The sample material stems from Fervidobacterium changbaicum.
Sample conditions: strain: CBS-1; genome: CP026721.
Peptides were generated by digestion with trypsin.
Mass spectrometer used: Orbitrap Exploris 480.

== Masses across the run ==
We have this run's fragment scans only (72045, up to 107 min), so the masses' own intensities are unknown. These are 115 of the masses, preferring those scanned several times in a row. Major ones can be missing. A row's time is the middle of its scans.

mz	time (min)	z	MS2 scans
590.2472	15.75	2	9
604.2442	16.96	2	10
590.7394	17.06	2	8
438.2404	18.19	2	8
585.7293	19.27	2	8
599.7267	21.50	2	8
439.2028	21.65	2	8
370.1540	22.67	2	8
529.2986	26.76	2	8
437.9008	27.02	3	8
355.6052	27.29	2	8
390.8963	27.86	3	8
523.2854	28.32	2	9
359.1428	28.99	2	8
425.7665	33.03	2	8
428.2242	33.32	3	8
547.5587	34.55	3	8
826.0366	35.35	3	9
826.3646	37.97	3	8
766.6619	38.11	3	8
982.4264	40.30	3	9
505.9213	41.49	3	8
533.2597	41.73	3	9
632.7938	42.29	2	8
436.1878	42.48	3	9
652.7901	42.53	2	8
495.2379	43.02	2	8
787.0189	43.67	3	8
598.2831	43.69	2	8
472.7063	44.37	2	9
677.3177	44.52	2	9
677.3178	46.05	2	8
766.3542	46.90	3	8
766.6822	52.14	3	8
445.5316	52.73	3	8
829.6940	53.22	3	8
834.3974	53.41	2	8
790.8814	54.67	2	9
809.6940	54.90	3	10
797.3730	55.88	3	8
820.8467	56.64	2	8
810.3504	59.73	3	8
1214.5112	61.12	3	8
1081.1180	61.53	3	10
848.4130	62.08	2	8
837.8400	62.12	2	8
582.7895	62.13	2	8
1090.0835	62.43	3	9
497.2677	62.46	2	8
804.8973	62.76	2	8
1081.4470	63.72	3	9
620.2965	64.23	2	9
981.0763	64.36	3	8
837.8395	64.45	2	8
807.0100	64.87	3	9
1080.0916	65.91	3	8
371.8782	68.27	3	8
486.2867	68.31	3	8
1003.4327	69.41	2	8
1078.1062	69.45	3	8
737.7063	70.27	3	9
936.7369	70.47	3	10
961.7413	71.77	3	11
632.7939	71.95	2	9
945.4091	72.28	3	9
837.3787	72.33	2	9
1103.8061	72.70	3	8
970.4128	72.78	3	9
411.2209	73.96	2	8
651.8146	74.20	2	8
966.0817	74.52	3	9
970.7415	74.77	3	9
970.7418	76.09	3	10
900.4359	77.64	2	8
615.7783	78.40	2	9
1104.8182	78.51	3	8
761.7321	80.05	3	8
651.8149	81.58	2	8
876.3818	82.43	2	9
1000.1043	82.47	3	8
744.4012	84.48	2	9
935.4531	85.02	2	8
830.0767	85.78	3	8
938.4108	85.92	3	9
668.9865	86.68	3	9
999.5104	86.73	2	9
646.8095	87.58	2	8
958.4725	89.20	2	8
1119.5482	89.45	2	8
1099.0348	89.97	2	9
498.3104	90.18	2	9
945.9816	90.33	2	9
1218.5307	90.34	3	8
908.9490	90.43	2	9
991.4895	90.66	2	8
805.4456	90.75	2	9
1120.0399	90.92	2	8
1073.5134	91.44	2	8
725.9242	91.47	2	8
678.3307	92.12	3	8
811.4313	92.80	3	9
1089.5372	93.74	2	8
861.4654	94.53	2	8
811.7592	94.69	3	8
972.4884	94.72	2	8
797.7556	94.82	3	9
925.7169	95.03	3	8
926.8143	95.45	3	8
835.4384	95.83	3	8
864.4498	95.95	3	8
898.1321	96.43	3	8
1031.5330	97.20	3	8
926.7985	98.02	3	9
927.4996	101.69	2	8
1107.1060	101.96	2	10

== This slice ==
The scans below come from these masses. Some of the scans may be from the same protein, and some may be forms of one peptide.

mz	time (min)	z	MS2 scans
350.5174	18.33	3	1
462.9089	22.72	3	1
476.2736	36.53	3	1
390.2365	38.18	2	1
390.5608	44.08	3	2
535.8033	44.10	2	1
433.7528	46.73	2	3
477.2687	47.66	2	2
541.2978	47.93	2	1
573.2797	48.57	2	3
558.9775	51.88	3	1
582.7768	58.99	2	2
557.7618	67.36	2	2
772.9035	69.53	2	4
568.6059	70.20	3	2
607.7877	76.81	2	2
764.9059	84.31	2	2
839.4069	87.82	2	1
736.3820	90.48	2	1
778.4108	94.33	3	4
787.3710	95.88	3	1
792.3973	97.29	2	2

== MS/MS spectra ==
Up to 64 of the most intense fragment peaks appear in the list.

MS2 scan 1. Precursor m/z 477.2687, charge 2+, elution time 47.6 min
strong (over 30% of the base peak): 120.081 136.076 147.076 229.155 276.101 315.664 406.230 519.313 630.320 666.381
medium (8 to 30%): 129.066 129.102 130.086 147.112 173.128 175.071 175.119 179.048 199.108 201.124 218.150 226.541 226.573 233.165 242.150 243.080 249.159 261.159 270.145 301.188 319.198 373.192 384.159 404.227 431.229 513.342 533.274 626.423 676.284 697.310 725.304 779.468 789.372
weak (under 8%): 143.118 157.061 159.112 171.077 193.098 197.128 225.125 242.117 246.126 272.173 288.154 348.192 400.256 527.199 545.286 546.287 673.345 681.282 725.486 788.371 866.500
Proposed peptide: SSIFLSTAK - 0.99
Assignments: 120.081 = immonium F | 129.102 = y1-H2O+ | 130.086 = y1-NH3+ | 147.076 = a2+ | 147.112 = y1+ | 157.061 = b2-H2O+ | 175.071 = b2+ | 201.124 = y2-NH3+ | 218.150 = y2+ | 270.145 = b3-H2O+ | 288.154 = b3+ | 301.188 = y3-H2O+ | 319.198 = y3+ | 348.192 = internal-SIF | 406.230 = y4+ | 519.313 = y5+ | 666.381 = y6+ | 779.468 = y7+ | 866.500 = y8+

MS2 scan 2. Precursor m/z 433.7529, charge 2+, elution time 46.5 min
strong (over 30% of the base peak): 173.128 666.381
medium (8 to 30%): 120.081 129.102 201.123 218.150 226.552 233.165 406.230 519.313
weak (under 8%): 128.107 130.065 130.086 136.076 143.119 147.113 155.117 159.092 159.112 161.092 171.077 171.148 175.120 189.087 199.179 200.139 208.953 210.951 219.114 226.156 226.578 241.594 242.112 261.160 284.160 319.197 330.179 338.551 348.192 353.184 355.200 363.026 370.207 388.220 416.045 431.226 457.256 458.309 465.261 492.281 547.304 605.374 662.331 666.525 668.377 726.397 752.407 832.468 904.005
Against scan 1, this peptide measures about 87.03 Da lighter. The peaks in common include scan 1's y1+, y2+, y3+, y4+, y5+ and y6+. Shifted by that mass: scan 1's b3+ to 201.123 (b2+ here).
Proposed peptide: SIFLSTAK - 0.99
Assignments: 120.081 = immonium F | 129.102 = y1-H2O+ | 130.086 = y1-NH3+ | 147.113 = y1+ | 161.092 = internal-ST-CO | 171.077 = internal-ST-H2O | 173.128 = a2+ | 189.087 = internal-ST | 200.139 = y2-H2O+ | 201.123 = b2+ | 218.150 = y2+ | 233.165 = internal-IF-CO | 261.160 = internal-IF | 319.197 = y3+ | 330.179 = b3-H2O+ | 348.192 = b3+ | 388.220 = y4-H2O+ | 406.230 = y4+ | 519.313 = y5+ | 666.381 = y6+

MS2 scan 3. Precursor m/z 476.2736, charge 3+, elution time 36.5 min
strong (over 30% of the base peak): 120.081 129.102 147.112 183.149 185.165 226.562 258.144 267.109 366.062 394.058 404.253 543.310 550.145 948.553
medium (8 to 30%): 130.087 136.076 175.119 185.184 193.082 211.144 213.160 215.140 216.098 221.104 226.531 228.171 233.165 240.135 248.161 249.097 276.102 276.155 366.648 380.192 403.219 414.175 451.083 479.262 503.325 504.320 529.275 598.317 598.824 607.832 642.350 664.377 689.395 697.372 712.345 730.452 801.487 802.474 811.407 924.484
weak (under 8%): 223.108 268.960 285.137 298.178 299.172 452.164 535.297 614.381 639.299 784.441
Proposed peptide: VIEHFANIVKEK - 0.99
Assignments: 120.081 = immonium F | 129.102 = y1-H2O+ | 130.087 = y1-NH3+ | 147.112 = y1+ | 185.165 = a2+ | 213.160 = b2+ | 228.171 = internal-VK | 240.135 = b4++ | 249.097 = internal-EH-H2O | 258.144 = y2-H2O+ | 267.109 = internal-EH | 276.155 = y2+ | 285.137 = internal-HF | 299.172 = internal-ANI | 380.192 = internal-IEH | 404.253 = y3+ | 414.175 = internal-EHF | 479.262 = b4+ | 503.325 = y4+ | 543.310 = y9++ | 598.824 = y10-H2O++ | 607.832 = y10++ | 664.377 = y11++ | 697.372 = b6+ | 730.452 = y6+ | 784.441 = y7-NH3+ | 801.487 = y7+ | 811.407 = b7+ | 924.484 = b8+ | 948.553 = y8+

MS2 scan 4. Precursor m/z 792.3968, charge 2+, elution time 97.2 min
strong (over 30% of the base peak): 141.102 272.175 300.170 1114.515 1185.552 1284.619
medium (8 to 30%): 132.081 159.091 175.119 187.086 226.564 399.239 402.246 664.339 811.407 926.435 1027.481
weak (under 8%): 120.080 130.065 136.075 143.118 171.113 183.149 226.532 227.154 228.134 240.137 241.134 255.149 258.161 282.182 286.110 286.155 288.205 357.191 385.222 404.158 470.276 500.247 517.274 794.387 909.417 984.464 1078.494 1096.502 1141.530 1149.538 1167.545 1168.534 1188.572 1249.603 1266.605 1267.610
Proposed peptide: LWVASTDFFDNIR - 0.99
Assignments: 120.080 = immonium F | 143.118 = internal-VA-CO | 159.091 = immonium W | 171.113 = internal-VA | 175.119 = y1+ | 228.134 = internal-NI | 258.161 = internal-WV-CO | 272.175 = a2+ | 286.155 = internal-WV | 288.205 = y2+ | 300.170 = b2+ | 357.191 = internal-WVA | 385.222 = y3-NH3+ | 399.239 = b3+ | 402.246 = y3+ | 470.276 = b4+ | 500.247 = y4-NH3+ | 517.274 = y4+ | 664.339 = y5+ | 794.387 = y6-NH3+ | 811.407 = y6+ | 909.417 = y7-NH3+ | 926.435 = y7+ | 1027.481 = y8+ | 1096.502 = y9-H2O+ | 1114.515 = y9+ | 1167.545 = y10-H2O+ | 1168.534 = y10-NH3+ | 1185.552 = y10+ | 1266.605 = y11-H2O+ | 1267.610 = y11-H2O+ isotope | 1284.619 = y11+

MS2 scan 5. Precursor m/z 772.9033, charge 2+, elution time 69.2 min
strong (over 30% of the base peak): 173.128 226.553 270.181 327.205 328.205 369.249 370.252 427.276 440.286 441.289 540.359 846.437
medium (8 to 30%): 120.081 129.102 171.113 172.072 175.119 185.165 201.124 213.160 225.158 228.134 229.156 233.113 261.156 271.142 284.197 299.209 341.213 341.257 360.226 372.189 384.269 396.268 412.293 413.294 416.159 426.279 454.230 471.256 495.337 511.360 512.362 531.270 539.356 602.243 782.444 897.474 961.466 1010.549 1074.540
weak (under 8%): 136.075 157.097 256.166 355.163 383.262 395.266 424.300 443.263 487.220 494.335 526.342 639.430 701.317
Proposed peptide: SLGNVIDPM[+15.9949]EIVNK - 0.99
Assignments: 129.102 = y1-H2O+ | 173.128 = a2+ | 201.124 = b2+ | 261.156 = y2+ | 355.163 = b4-NH3+ | 360.226 = y3+ | 372.189 = b4+ | 443.263 = a5+ | 454.230 = b5-NH3+ | 471.256 = b5+ | 782.444 = y7-CH4SO+ | 846.437 = y7+ | 897.474 = y8-CH4SO+ | 961.466 = y8+ | 1010.549 = y9-CH4SO+

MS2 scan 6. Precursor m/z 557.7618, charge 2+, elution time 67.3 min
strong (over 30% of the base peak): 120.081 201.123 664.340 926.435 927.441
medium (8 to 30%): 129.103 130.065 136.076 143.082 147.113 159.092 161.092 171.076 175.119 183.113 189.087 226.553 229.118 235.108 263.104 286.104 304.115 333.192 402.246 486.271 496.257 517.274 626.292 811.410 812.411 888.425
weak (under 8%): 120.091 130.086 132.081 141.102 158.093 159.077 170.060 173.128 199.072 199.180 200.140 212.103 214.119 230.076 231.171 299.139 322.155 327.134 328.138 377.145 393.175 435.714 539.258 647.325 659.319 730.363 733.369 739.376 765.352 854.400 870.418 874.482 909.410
Relative to scan 4, the neutral mass is about 469.27 Da lighter. Shared peaks include that scan's y1+, y3+, y4+, y5+, y6+ and y7+.
Proposed peptide: STDFFDNIR - 0.99
Assignments: 120.081 = immonium F | 158.093 = y1-NH3+ | 161.092 = a2+ | 171.076 = b2-H2O+ | 175.119 = y1+ | 189.087 = b2+ | 286.104 = b3-H2O+ | 304.115 = b3+ | 377.145 = internal-FDN | 402.246 = y3+ | 517.274 = y4+ | 664.340 = y5+ | 811.410 = y6+ | 812.411 = y6+ isotope | 909.410 = y7-NH3+ | 926.435 = y7+ | 927.441 = y7+ isotope

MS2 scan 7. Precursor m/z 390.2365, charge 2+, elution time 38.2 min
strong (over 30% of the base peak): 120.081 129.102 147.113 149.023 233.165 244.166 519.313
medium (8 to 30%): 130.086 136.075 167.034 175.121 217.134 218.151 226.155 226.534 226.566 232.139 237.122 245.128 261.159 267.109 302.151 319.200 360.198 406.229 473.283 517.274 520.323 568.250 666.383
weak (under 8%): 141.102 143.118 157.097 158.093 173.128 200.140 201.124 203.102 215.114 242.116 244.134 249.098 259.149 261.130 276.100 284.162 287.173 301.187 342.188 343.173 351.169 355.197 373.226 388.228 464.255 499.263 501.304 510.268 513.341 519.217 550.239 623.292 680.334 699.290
Against scan 2, the neutral mass is about 87.03 Da lighter. Shared peaks include scan 2's y1+, y2+, y3+, y4+, y5+ and y6+. Moved by the same mass: that scan's b3+ to 261.159 (b2+ here).
Proposed peptide: IFLSTAK - 0.99
Assignments: 120.081 = immonium F | 129.102 = y1-H2O+ | 130.086 = y1-NH3+ | 147.113 = y1+ | 200.140 = y2-H2O+ | 201.124 = y2-NH3+ | 218.151 = y2+ | 233.165 = a2+ | 261.159 = b2+ | 301.187 = y3-H2O+ | 319.200 = y3+ | 406.229 = y4+ | 501.304 = y5-H2O+ | 519.313 = y5+ | 666.383 = y6+

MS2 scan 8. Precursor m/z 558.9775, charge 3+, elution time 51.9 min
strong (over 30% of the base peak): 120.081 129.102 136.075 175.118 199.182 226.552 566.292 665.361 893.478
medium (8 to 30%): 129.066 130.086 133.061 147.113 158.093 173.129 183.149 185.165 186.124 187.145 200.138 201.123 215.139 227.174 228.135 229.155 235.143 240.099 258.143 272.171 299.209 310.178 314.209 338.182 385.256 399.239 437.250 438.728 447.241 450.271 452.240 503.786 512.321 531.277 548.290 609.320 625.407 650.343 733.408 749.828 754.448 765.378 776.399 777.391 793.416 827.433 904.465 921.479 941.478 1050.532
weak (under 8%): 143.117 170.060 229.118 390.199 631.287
Proposed peptide: VGKNIIEQQVEVYR - 0.99
Assignments: 129.102 = a2+ | 136.075 = immonium Y | 158.093 = y1-NH3+ | 175.118 = y1+ | 186.124 = internal-GK | 199.182 = internal-II-CO | 200.138 = internal-NI-CO | 201.123 = internal-VE-CO | 227.174 = internal-II | 228.135 = internal-NI | 229.118 = internal-VE | 338.182 = y2+ | 399.239 = b4+ | 437.250 = y3+ | 452.240 = y7-H2O++ | 512.321 = b5+ | 548.290 = y4-H2O+ | 566.292 = y4+ | 625.407 = b6+ | 665.361 = y5+ | 754.448 = b7+ | 776.399 = y6-NH3+ | 793.416 = y6+ | 904.465 = y7-NH3+ | 921.479 = y7+ | 1050.532 = y8+

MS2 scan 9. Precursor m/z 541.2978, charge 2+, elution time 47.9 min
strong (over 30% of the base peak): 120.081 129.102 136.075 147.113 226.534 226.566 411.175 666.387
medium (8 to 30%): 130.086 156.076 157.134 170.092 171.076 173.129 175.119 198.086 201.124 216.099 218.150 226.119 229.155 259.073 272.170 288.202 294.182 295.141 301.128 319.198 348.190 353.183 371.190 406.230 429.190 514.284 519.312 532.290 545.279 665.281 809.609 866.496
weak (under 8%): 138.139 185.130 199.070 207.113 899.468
Against scan 1, this peptide measures about 128.06 Da heavier. Recurring here: scan 1's y1+, y2+, y3+, y4+, y5+, y6+ and y8+.
Proposed peptide: QSSIFLSTAK - 0.99
Assignments: 120.081 = immonium F | 129.102 = y1-H2O+ | 130.086 = y1-NH3+ | 147.113 = y1+ | 198.086 = b2-H2O+ | 199.070 = b2-NH3+ | 201.124 = y2-NH3+ | 216.099 = b2+ | 218.150 = y2+ | 319.198 = y3+ | 348.190 = internal-SIF | 406.230 = y4+ | 519.312 = y5+ | 532.290 = prec-H2O++ | 545.279 = b5-H2O+ | 666.387 = y6+ | 866.496 = y8+

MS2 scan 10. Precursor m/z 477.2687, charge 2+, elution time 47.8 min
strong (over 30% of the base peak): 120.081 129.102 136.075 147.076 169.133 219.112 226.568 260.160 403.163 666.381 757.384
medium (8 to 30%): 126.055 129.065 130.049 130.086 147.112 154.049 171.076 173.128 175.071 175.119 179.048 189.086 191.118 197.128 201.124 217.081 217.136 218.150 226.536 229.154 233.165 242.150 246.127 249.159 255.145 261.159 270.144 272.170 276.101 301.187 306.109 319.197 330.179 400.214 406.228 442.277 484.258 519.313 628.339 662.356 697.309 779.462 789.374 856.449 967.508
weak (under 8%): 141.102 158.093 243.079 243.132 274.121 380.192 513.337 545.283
The same precursor as scan 1 and at about the same time. The peaks in common include scan 1's b2+, y1+, y2+, y3+, y4+, y5+, y6+ and y7+.
Proposed peptide: SSIFLSTAK - 0.99
Assignments: 120.081 = immonium F | 129.102 = y1-H2O+ | 130.086 = y1-NH3+ | 147.076 = a2+ | 147.112 = y1+ | 175.071 = b2+ | 201.124 = y2-NH3+ | 218.150 = y2+ | 260.160 = y5++ | 270.144 = b3-H2O+ | 301.187 = y3-H2O+ | 319.197 = y3+ | 406.228 = y4+ | 519.313 = y5+ | 666.381 = y6+ | 779.462 = y7+

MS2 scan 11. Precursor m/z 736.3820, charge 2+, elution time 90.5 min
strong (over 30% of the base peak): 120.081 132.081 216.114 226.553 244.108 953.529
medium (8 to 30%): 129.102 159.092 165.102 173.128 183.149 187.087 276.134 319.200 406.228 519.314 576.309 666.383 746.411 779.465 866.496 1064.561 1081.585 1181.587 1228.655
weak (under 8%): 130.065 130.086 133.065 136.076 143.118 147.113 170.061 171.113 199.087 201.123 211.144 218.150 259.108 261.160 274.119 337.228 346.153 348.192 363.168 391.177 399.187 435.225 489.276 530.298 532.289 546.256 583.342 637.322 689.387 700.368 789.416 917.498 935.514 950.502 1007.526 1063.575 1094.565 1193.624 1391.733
Compared with scan 9, the neutral mass is about 390.17 Da heavier. The peaks in common include scan 9's y1+, y2+, y3+, y4+, y5+, y6+ and y8+.
Proposed peptide: GWFQSSIFLSTAK - 0.99
Assignments: 120.081 = immonium F | 129.102 = y1-H2O+ | 130.086 = y1-NH3+ | 147.113 = y1+ | 159.092 = immonium W | 201.123 = y2-NH3+ | 216.114 = a2+ | 218.150 = y2+ | 244.108 = b2+ | 261.160 = internal-IF | 276.134 = internal-FQ | 319.200 = y3+ | 348.192 = internal-SIF | 363.168 = internal-FQS | 391.177 = b3+ | 406.228 = y4+ | 435.225 = internal-SSIF | 519.314 = y5+ | 532.289 = y10-H2O++ | 666.383 = y6+ | 779.465 = y7+ | 866.496 = y8+ | 935.514 = y9-H2O+ | 953.529 = y9+ | 1063.575 = y10-H2O+ | 1064.561 = y10-NH3+ | 1081.585 = y10+ | 1228.655 = y11+

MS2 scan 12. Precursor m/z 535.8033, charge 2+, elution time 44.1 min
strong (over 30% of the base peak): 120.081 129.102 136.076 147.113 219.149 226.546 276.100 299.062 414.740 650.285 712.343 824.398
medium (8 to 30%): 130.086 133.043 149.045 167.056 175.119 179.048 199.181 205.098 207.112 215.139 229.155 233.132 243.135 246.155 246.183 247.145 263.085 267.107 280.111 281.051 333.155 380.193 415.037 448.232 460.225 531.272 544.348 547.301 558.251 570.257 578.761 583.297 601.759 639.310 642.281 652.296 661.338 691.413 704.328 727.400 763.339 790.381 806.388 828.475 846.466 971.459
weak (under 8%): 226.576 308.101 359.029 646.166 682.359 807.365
Proposed peptide: IEHFANIVK - 0.99
Assignments: 120.081 = immonium F | 129.102 = y1-H2O+ | 130.086 = y1-NH3+ | 147.113 = y1+ | 215.139 = a2+ | 229.155 = y2-NH3+ | 243.135 = b2+ | 246.183 = y2+ | 333.155 = internal-FAN | 380.193 = b3+ | 414.740 = y7++ | 544.348 = y5+ | 691.413 = y6+ | 712.343 = b6+ | 828.475 = y7+

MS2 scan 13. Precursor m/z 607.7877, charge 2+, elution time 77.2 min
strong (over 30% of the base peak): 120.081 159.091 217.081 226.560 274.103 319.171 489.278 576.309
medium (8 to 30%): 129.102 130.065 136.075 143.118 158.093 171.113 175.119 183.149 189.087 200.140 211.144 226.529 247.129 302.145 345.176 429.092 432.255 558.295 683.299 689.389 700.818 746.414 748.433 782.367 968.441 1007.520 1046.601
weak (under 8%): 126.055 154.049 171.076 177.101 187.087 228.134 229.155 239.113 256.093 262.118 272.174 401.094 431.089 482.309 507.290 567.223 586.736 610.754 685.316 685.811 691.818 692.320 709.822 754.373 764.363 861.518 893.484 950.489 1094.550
Proposed peptide: THDTLDVWID - 0.60
Assignments: 159.091 = immonium W | 239.113 = b2+ | 247.129 = y2+ | 683.299 = b6+ | 754.373 = a7+ | 764.363 = b7-H2O+ | 782.367 = b7+ | 968.441 = b8+

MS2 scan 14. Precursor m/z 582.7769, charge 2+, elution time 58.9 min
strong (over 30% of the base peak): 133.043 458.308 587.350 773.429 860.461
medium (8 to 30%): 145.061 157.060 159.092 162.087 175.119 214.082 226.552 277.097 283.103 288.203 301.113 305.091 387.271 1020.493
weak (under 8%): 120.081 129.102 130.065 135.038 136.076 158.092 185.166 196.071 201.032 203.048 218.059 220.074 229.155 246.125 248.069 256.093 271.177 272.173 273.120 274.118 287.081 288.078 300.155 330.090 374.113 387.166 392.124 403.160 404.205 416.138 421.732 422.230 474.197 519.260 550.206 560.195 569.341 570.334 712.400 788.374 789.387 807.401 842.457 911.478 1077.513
Proposed peptide: SGC[+57.0215]SWEAVIR - 0.99
Assignments: 133.043 = immonium C(cam) | 145.061 = b2+ | 158.092 = y1-NH3+ | 159.092 = immonium W | 175.119 = y1+ | 218.059 = internal-GC[+57.0215] | 220.074 = internal-C[+57.0215]S-CO | 246.125 = internal-SW-CO | 248.069 = internal-C[+57.0215]S | 271.177 = y2-NH3+ | 274.118 = internal-SW | 277.097 = a3+ | 287.081 = b3-H2O+ | 288.203 = y2+ | 300.155 = internal-EAV | 305.091 = b3+ | 374.113 = b4-H2O+ | 387.166 = internal-WEA | 387.271 = y3+ | 392.124 = b4+ | 403.160 = internal-SWE | 421.732 = y7-H2O++ | 458.308 = y4+ | 474.197 = internal-SWEA | 560.195 = b5-H2O+ | 569.341 = y5-H2O+ | 587.350 = y5+ | 773.429 = y6+ | 842.457 = y7-H2O+ | 860.461 = y7+ | 1020.493 = y8+ | 1077.513 = y9+

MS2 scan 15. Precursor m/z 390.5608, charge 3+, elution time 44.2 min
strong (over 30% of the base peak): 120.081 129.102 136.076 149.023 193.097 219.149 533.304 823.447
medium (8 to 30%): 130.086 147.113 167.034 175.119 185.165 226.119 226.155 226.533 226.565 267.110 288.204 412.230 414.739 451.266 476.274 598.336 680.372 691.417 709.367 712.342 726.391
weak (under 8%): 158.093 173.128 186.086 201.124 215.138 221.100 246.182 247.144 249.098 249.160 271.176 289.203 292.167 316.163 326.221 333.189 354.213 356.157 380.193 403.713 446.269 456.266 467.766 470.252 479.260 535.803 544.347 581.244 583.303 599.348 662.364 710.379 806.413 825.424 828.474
Against scan 12, this peptide measures about 99.07 Da heavier. Shared peaks include scan 12's y1+, y2+, y5+, y6+, y7+ and y7++. Moved by the same mass: scan 12's b3+ to 479.260 (b4+ here).
Proposed peptide: VIEHFANIVK - 0.99
Assignments: 120.081 = immonium F | 129.102 = y1-H2O+ | 130.086 = y1-NH3+ | 147.113 = y1+ | 185.165 = a2+ | 246.182 = y2+ | 380.193 = internal-IEH | 414.739 = y7++ | 470.252 = y8-H2O++ | 479.260 = b4+ | 535.803 = y9++ | 544.347 = y5+ | 691.417 = y6+ | 828.474 = y7+
Probably mixed in: GYKPQFYIR, 3+, precursor 391.21. Ions: 175.119 = y1+ | 288.204 = y2+ | 451.266 = y3+ | 598.336 = y4+ | 726.391 = y5+ | 823.447 = y6+

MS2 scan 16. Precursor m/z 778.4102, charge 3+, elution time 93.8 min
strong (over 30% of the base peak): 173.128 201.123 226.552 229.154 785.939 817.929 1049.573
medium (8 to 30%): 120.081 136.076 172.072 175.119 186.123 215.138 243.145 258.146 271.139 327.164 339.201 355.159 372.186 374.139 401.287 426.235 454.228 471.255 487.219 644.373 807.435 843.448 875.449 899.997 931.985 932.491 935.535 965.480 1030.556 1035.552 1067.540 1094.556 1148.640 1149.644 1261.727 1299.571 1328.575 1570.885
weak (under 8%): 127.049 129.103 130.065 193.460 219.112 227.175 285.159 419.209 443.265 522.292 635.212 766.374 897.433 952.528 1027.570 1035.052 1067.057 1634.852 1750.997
Compared with scan 5, this peptide measures about 788.42 Da heavier. The peaks in common include scan 5's b2+, b4+ and b5+. Moved by the same mass: that scan's y2+ to 1049.573 (y9+ here), y3+ to 1148.640 (y10+ here), y7+ to 1634.852 (y14+ here).
Proposed peptide: SLGNVIDPM[+15.9949]EIVNKYGADILR - 0.99
Assignments: 136.076 = immonium Y | 172.072 = internal-GN | 173.128 = a2+ | 175.119 = y1+ | 201.123 = b2+ | 227.175 = internal-IL | 243.145 = internal-NK | 258.146 = b3+ | 271.139 = internal-GNV | 355.159 = b4-NH3+ | 372.186 = b4+ | 374.139 = internal-PM[+15.9949]E | 401.287 = y3+ | 443.265 = a5+ | 454.228 = b5-NH3+ | 471.255 = b5+ | 487.219 = internal-PM[+15.9949]EI | 644.373 = y6+ | 807.435 = y7+ | 817.929 = y14++ | 843.448 = y15-CH4SO++ | 875.449 = y15++ | 931.985 = y16++ | 932.491 = y16++ isotope | 935.535 = y8+ | 1035.052 = y19-CH4SO++ | 1035.552 = y19-CH4SO++ isotope | 1049.573 = y9+ | 1067.057 = y19++ | 1148.640 = y10+ | 1149.644 = y10+ isotope | 1261.727 = y11+ | 1634.852 = y14+

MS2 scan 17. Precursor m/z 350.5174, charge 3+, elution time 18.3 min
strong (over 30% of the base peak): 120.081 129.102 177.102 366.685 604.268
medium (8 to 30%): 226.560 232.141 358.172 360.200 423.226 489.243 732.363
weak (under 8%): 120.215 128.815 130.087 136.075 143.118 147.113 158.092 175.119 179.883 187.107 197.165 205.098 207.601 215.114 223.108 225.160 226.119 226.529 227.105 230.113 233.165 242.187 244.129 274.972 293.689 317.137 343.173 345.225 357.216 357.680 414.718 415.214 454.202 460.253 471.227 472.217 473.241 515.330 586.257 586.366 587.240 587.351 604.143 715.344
Proposed peptide: GFIKDEQGR - 0.99
Assignments: 120.081 = immonium F | 158.092 = y1-NH3+ | 175.119 = y1+ | 177.102 = a2+ | 205.098 = b2+ | 215.114 = y2-NH3+ | 232.141 = y2+ | 242.187 = internal-IK | 244.129 = internal-KD | 343.173 = y3-NH3+ | 357.216 = internal-IKD | 357.680 = y6-H2O++ | 358.172 = y6-NH3++ | 360.200 = y3+ | 366.685 = y6++ | 414.718 = y7-NH3++ | 423.226 = y7++ | 471.227 = y4-H2O+ | 472.217 = y4-NH3+ | 489.243 = y4+ | 586.257 = y5-H2O+ | 587.240 = y5-NH3+ | 604.268 = y5+ | 715.344 = y6-NH3+ | 732.363 = y6+

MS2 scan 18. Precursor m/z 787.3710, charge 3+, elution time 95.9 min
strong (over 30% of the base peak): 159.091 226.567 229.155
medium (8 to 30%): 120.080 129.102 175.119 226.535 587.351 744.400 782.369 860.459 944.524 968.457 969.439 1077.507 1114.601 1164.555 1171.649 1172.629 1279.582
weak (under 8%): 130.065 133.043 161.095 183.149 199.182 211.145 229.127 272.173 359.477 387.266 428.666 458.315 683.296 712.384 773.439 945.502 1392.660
Compared with scan 14, the neutral mass is about 1195.55 Da heavier. Recurring here: that scan's y1+, y3+, y4+, y5+, y6+, y7+ and y9+.
Proposed peptide: THDTLDVWIDSGC[+57.0215]SWEAVIR - 0.99
Assignments: 133.043 = immonium C(cam) | 159.091 = immonium W | 175.119 = y1+ | 387.266 = y3+ | 458.315 = y4+ | 587.351 = y5+ | 683.296 = b6+ | 773.439 = y6+ | 782.369 = b7+ | 860.459 = y7+ | 968.457 = b8+ | 1077.507 = y9+ | 1164.555 = y10+ | 1279.582 = y11+ | 1392.660 = y12+

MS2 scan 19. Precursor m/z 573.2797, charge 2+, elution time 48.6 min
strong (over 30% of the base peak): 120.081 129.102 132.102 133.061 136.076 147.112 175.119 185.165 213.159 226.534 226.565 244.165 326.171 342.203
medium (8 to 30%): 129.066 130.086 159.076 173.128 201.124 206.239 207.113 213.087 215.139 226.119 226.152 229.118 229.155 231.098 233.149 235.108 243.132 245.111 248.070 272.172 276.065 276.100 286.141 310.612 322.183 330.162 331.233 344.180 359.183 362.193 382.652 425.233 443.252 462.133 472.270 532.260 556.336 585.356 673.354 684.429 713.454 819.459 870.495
Proposed peptide: DC[+57.0215]GEVILDPK - 0.99
Assignments: 129.102 = y1-H2O+ | 130.086 = y1-NH3+ | 147.112 = y1+ | 244.165 = y2+ | 248.070 = a2+ | 276.065 = b2+ | 462.133 = b4+ | 472.270 = y4+ | 585.356 = y5+ | 684.429 = y6+ | 870.495 = y8+

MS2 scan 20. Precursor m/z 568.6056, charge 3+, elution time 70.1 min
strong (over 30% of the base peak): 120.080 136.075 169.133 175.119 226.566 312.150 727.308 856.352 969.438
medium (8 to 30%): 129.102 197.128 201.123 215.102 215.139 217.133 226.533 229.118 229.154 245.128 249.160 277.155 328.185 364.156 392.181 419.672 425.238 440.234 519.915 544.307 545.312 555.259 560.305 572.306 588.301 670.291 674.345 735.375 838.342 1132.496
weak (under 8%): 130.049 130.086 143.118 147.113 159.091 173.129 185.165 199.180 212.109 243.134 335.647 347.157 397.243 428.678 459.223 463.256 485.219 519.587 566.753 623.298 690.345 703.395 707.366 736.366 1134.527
Proposed peptide: FPVDLYLEGDDQHR - 0.99
Assignments: 120.080 = immonium F | 136.075 = immonium Y | 169.133 = internal-PV-CO | 175.119 = y1+ | 197.128 = internal-PV | 201.123 = internal-DL-CO | 212.109 = y3-NH3++ | 215.102 = internal-VD | 215.139 = internal-LE-CO | 217.133 = a2+ | 229.118 = internal-DL | 243.134 = internal-LE | 245.128 = b2+ | 249.160 = internal-LY-CO | 277.155 = internal-LY | 328.185 = internal-VDL | 335.647 = y5++ | 364.156 = y6++ | 392.181 = internal-DLY | 419.672 = y7-H2O++ | 425.238 = internal-PVDL | 428.678 = y7++ | 440.234 = y3+ | 459.223 = b4+ | 485.219 = y8++ | 544.307 = a5+ | 555.259 = y4+ | 566.753 = y9++ | 572.306 = b5+ | 588.301 = internal-PVDLY | 623.298 = y10++ | 670.291 = y5+ | 727.308 = y6+ | 735.375 = b6+ | 838.342 = y7-H2O+ | 856.352 = y7+ | 969.438 = y8+ | 1132.496 = y9+

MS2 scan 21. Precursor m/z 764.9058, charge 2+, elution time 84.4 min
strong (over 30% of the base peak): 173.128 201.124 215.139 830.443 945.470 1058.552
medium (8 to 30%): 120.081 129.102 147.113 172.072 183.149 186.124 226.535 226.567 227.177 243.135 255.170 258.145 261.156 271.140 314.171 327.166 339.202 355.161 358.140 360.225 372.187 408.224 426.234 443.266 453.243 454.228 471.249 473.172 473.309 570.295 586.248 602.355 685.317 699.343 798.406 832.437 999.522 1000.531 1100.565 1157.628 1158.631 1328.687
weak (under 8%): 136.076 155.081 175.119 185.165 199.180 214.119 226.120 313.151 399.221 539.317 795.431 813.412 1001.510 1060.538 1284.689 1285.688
Relative to scan 5, this peptide measures about 15.99 Da lighter. Shared peaks include scan 5's b2+, b4+, y2+ and y3+. Shifted by that mass: that scan's y7+ to 830.443, y8+ to 945.470.
Proposed peptide: SLGNVIDPMEIVNK - 0.99
Assignments: 129.102 = y1-H2O+ | 147.113 = y1+ | 172.072 = internal-GN | 173.128 = a2+ | 186.124 = internal-NV-CO | 201.124 = b2+ | 214.119 = internal-NV | 215.139 = internal-EI-CO | 243.135 = internal-EI | 258.145 = b3+ | 261.156 = y2+ | 271.140 = internal-GNV | 355.161 = b4-NH3+ | 358.140 = internal-PME | 360.225 = y3+ | 372.187 = b4+ | 453.243 = b5-H2O+ | 454.228 = b5-NH3+ | 473.172 = internal-DPME | 473.309 = y4+ | 570.295 = internal-PMEIV | 602.355 = y5+ | 813.412 = y7-NH3+ | 830.443 = y7+ | 945.470 = y8+ | 1058.552 = y9+ | 1157.628 = y10+ | 1158.631 = y10+ isotope | 1328.687 = y12+

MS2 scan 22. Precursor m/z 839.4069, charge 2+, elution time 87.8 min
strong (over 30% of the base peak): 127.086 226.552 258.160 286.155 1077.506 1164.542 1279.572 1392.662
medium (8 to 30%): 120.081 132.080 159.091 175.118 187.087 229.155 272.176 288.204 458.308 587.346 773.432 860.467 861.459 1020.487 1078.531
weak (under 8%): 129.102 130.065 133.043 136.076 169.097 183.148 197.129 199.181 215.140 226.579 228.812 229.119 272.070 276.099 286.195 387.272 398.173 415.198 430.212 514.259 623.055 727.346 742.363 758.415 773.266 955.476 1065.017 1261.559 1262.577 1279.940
Relative to scan 14, the neutral mass is about 513.26 Da heavier. Recurring here: scan 14's y2+, y3+, y4+, y5+, y6+, y7+, y8+ and y9+.
Proposed peptide: VWIDSGC[+57.0215]SWEAVIR - 0.99
Assignments: 133.043 = immonium C(cam) | 159.091 = immonium W | 175.118 = y1+ | 229.119 = internal-ID | 258.160 = a2+ | 286.155 = b2+ | 288.204 = y2+ | 387.272 = y3+ | 415.198 = internal-WID | 458.308 = y4+ | 514.259 = b4+ | 587.346 = y5+ | 773.432 = y6+ | 860.467 = y7+ | 1020.487 = y8+ | 1077.506 = y9+ | 1164.542 = y10+ | 1261.559 = y11-H2O+ | 1279.572 = y11+ | 1392.662 = y12+

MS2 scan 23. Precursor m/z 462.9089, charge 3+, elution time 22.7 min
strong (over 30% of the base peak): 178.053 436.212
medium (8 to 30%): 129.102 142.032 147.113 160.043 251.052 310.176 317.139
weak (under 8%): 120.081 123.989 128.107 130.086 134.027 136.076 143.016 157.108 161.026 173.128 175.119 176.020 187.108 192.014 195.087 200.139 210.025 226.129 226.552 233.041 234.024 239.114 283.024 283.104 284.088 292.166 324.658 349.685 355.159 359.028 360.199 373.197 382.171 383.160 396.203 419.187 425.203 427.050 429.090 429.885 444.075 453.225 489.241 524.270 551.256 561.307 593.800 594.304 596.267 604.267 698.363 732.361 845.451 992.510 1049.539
Against scan 17, this peptide measures about 337.17 Da heavier. The peaks in common include that scan's y1+, y3+, y4+, y5+ and y6+.
Proposed peptide: VTHGFIKDEQGR - 0.90
Assignments: 120.081 = immonium F | 157.108 = y1-H2O+ | 173.128 = a2+ | 175.119 = y1+ | 360.199 = y3+ | 396.203 = y10+++ | 429.885 = y11+++ | 489.241 = y4+ | 593.800 = y10++ | 594.304 = y10++ isotope | 604.267 = y5+ | 732.361 = y6+ | 845.451 = y7+ | 992.510 = y8+ | 1049.539 = y9+

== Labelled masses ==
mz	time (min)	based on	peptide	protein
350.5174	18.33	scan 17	GFIKDEQGR	ileS
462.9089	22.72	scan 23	VTHGFIKDEQGR	ileS
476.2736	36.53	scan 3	VIEHFANIVKEK	ileS
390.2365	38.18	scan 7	IFLSTAK	ileS
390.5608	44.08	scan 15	VIEHFANIVK	ileS
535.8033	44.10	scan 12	IEHFANIVK	ileS
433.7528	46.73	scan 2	SIFLSTAK	ileS
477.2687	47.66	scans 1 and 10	SSIFLSTAK	ileS
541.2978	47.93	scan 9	QSSIFLSTAK	ileS
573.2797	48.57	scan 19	DC[+57.0215]GEVILDPK	ileS
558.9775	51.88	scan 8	VGKNIIEQQVEVYR	ileS
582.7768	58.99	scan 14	SGC[+57.0215]SWEAVIR	ileS
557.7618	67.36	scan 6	STDFFDNIR	ileS
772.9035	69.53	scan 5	SLGNVIDPM[+15.9949]EIVNK	ileS
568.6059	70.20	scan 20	FPVDLYLEGDDQHR	ileS
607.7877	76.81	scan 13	THDTLDVWID (uncertain)	ileS, if the peptide is right
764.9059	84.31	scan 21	SLGNVIDPMEIVNK	ileS
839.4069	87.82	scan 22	VWIDSGC[+57.0215]SWEAVIR	ileS
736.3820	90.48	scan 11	GWFQSSIFLSTAK	ileS
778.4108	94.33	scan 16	SLGNVIDPM[+15.9949]EIVNKYGADILR	ileS
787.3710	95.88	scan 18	THDTLDVWIDSGC[+57.0215]SWEAVIR	ileS
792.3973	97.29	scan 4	LWVASTDFFDNIR	ileS

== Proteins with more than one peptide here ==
- Scans 1, 2, 3, 4, 5, 6, 7, 8, 9, 10, 11, 12, 14, 15, 16, 17, 18, 19, 20, 21, 22 and 23: 20 peptides of Isoleucine--tRNA ligase (ileS, A0ABX5QSI5). These scans cover residues 465-486, 517-536, 542-568, 578-589 and 594-641 of its 912 residues. Scan 13 may belong here too.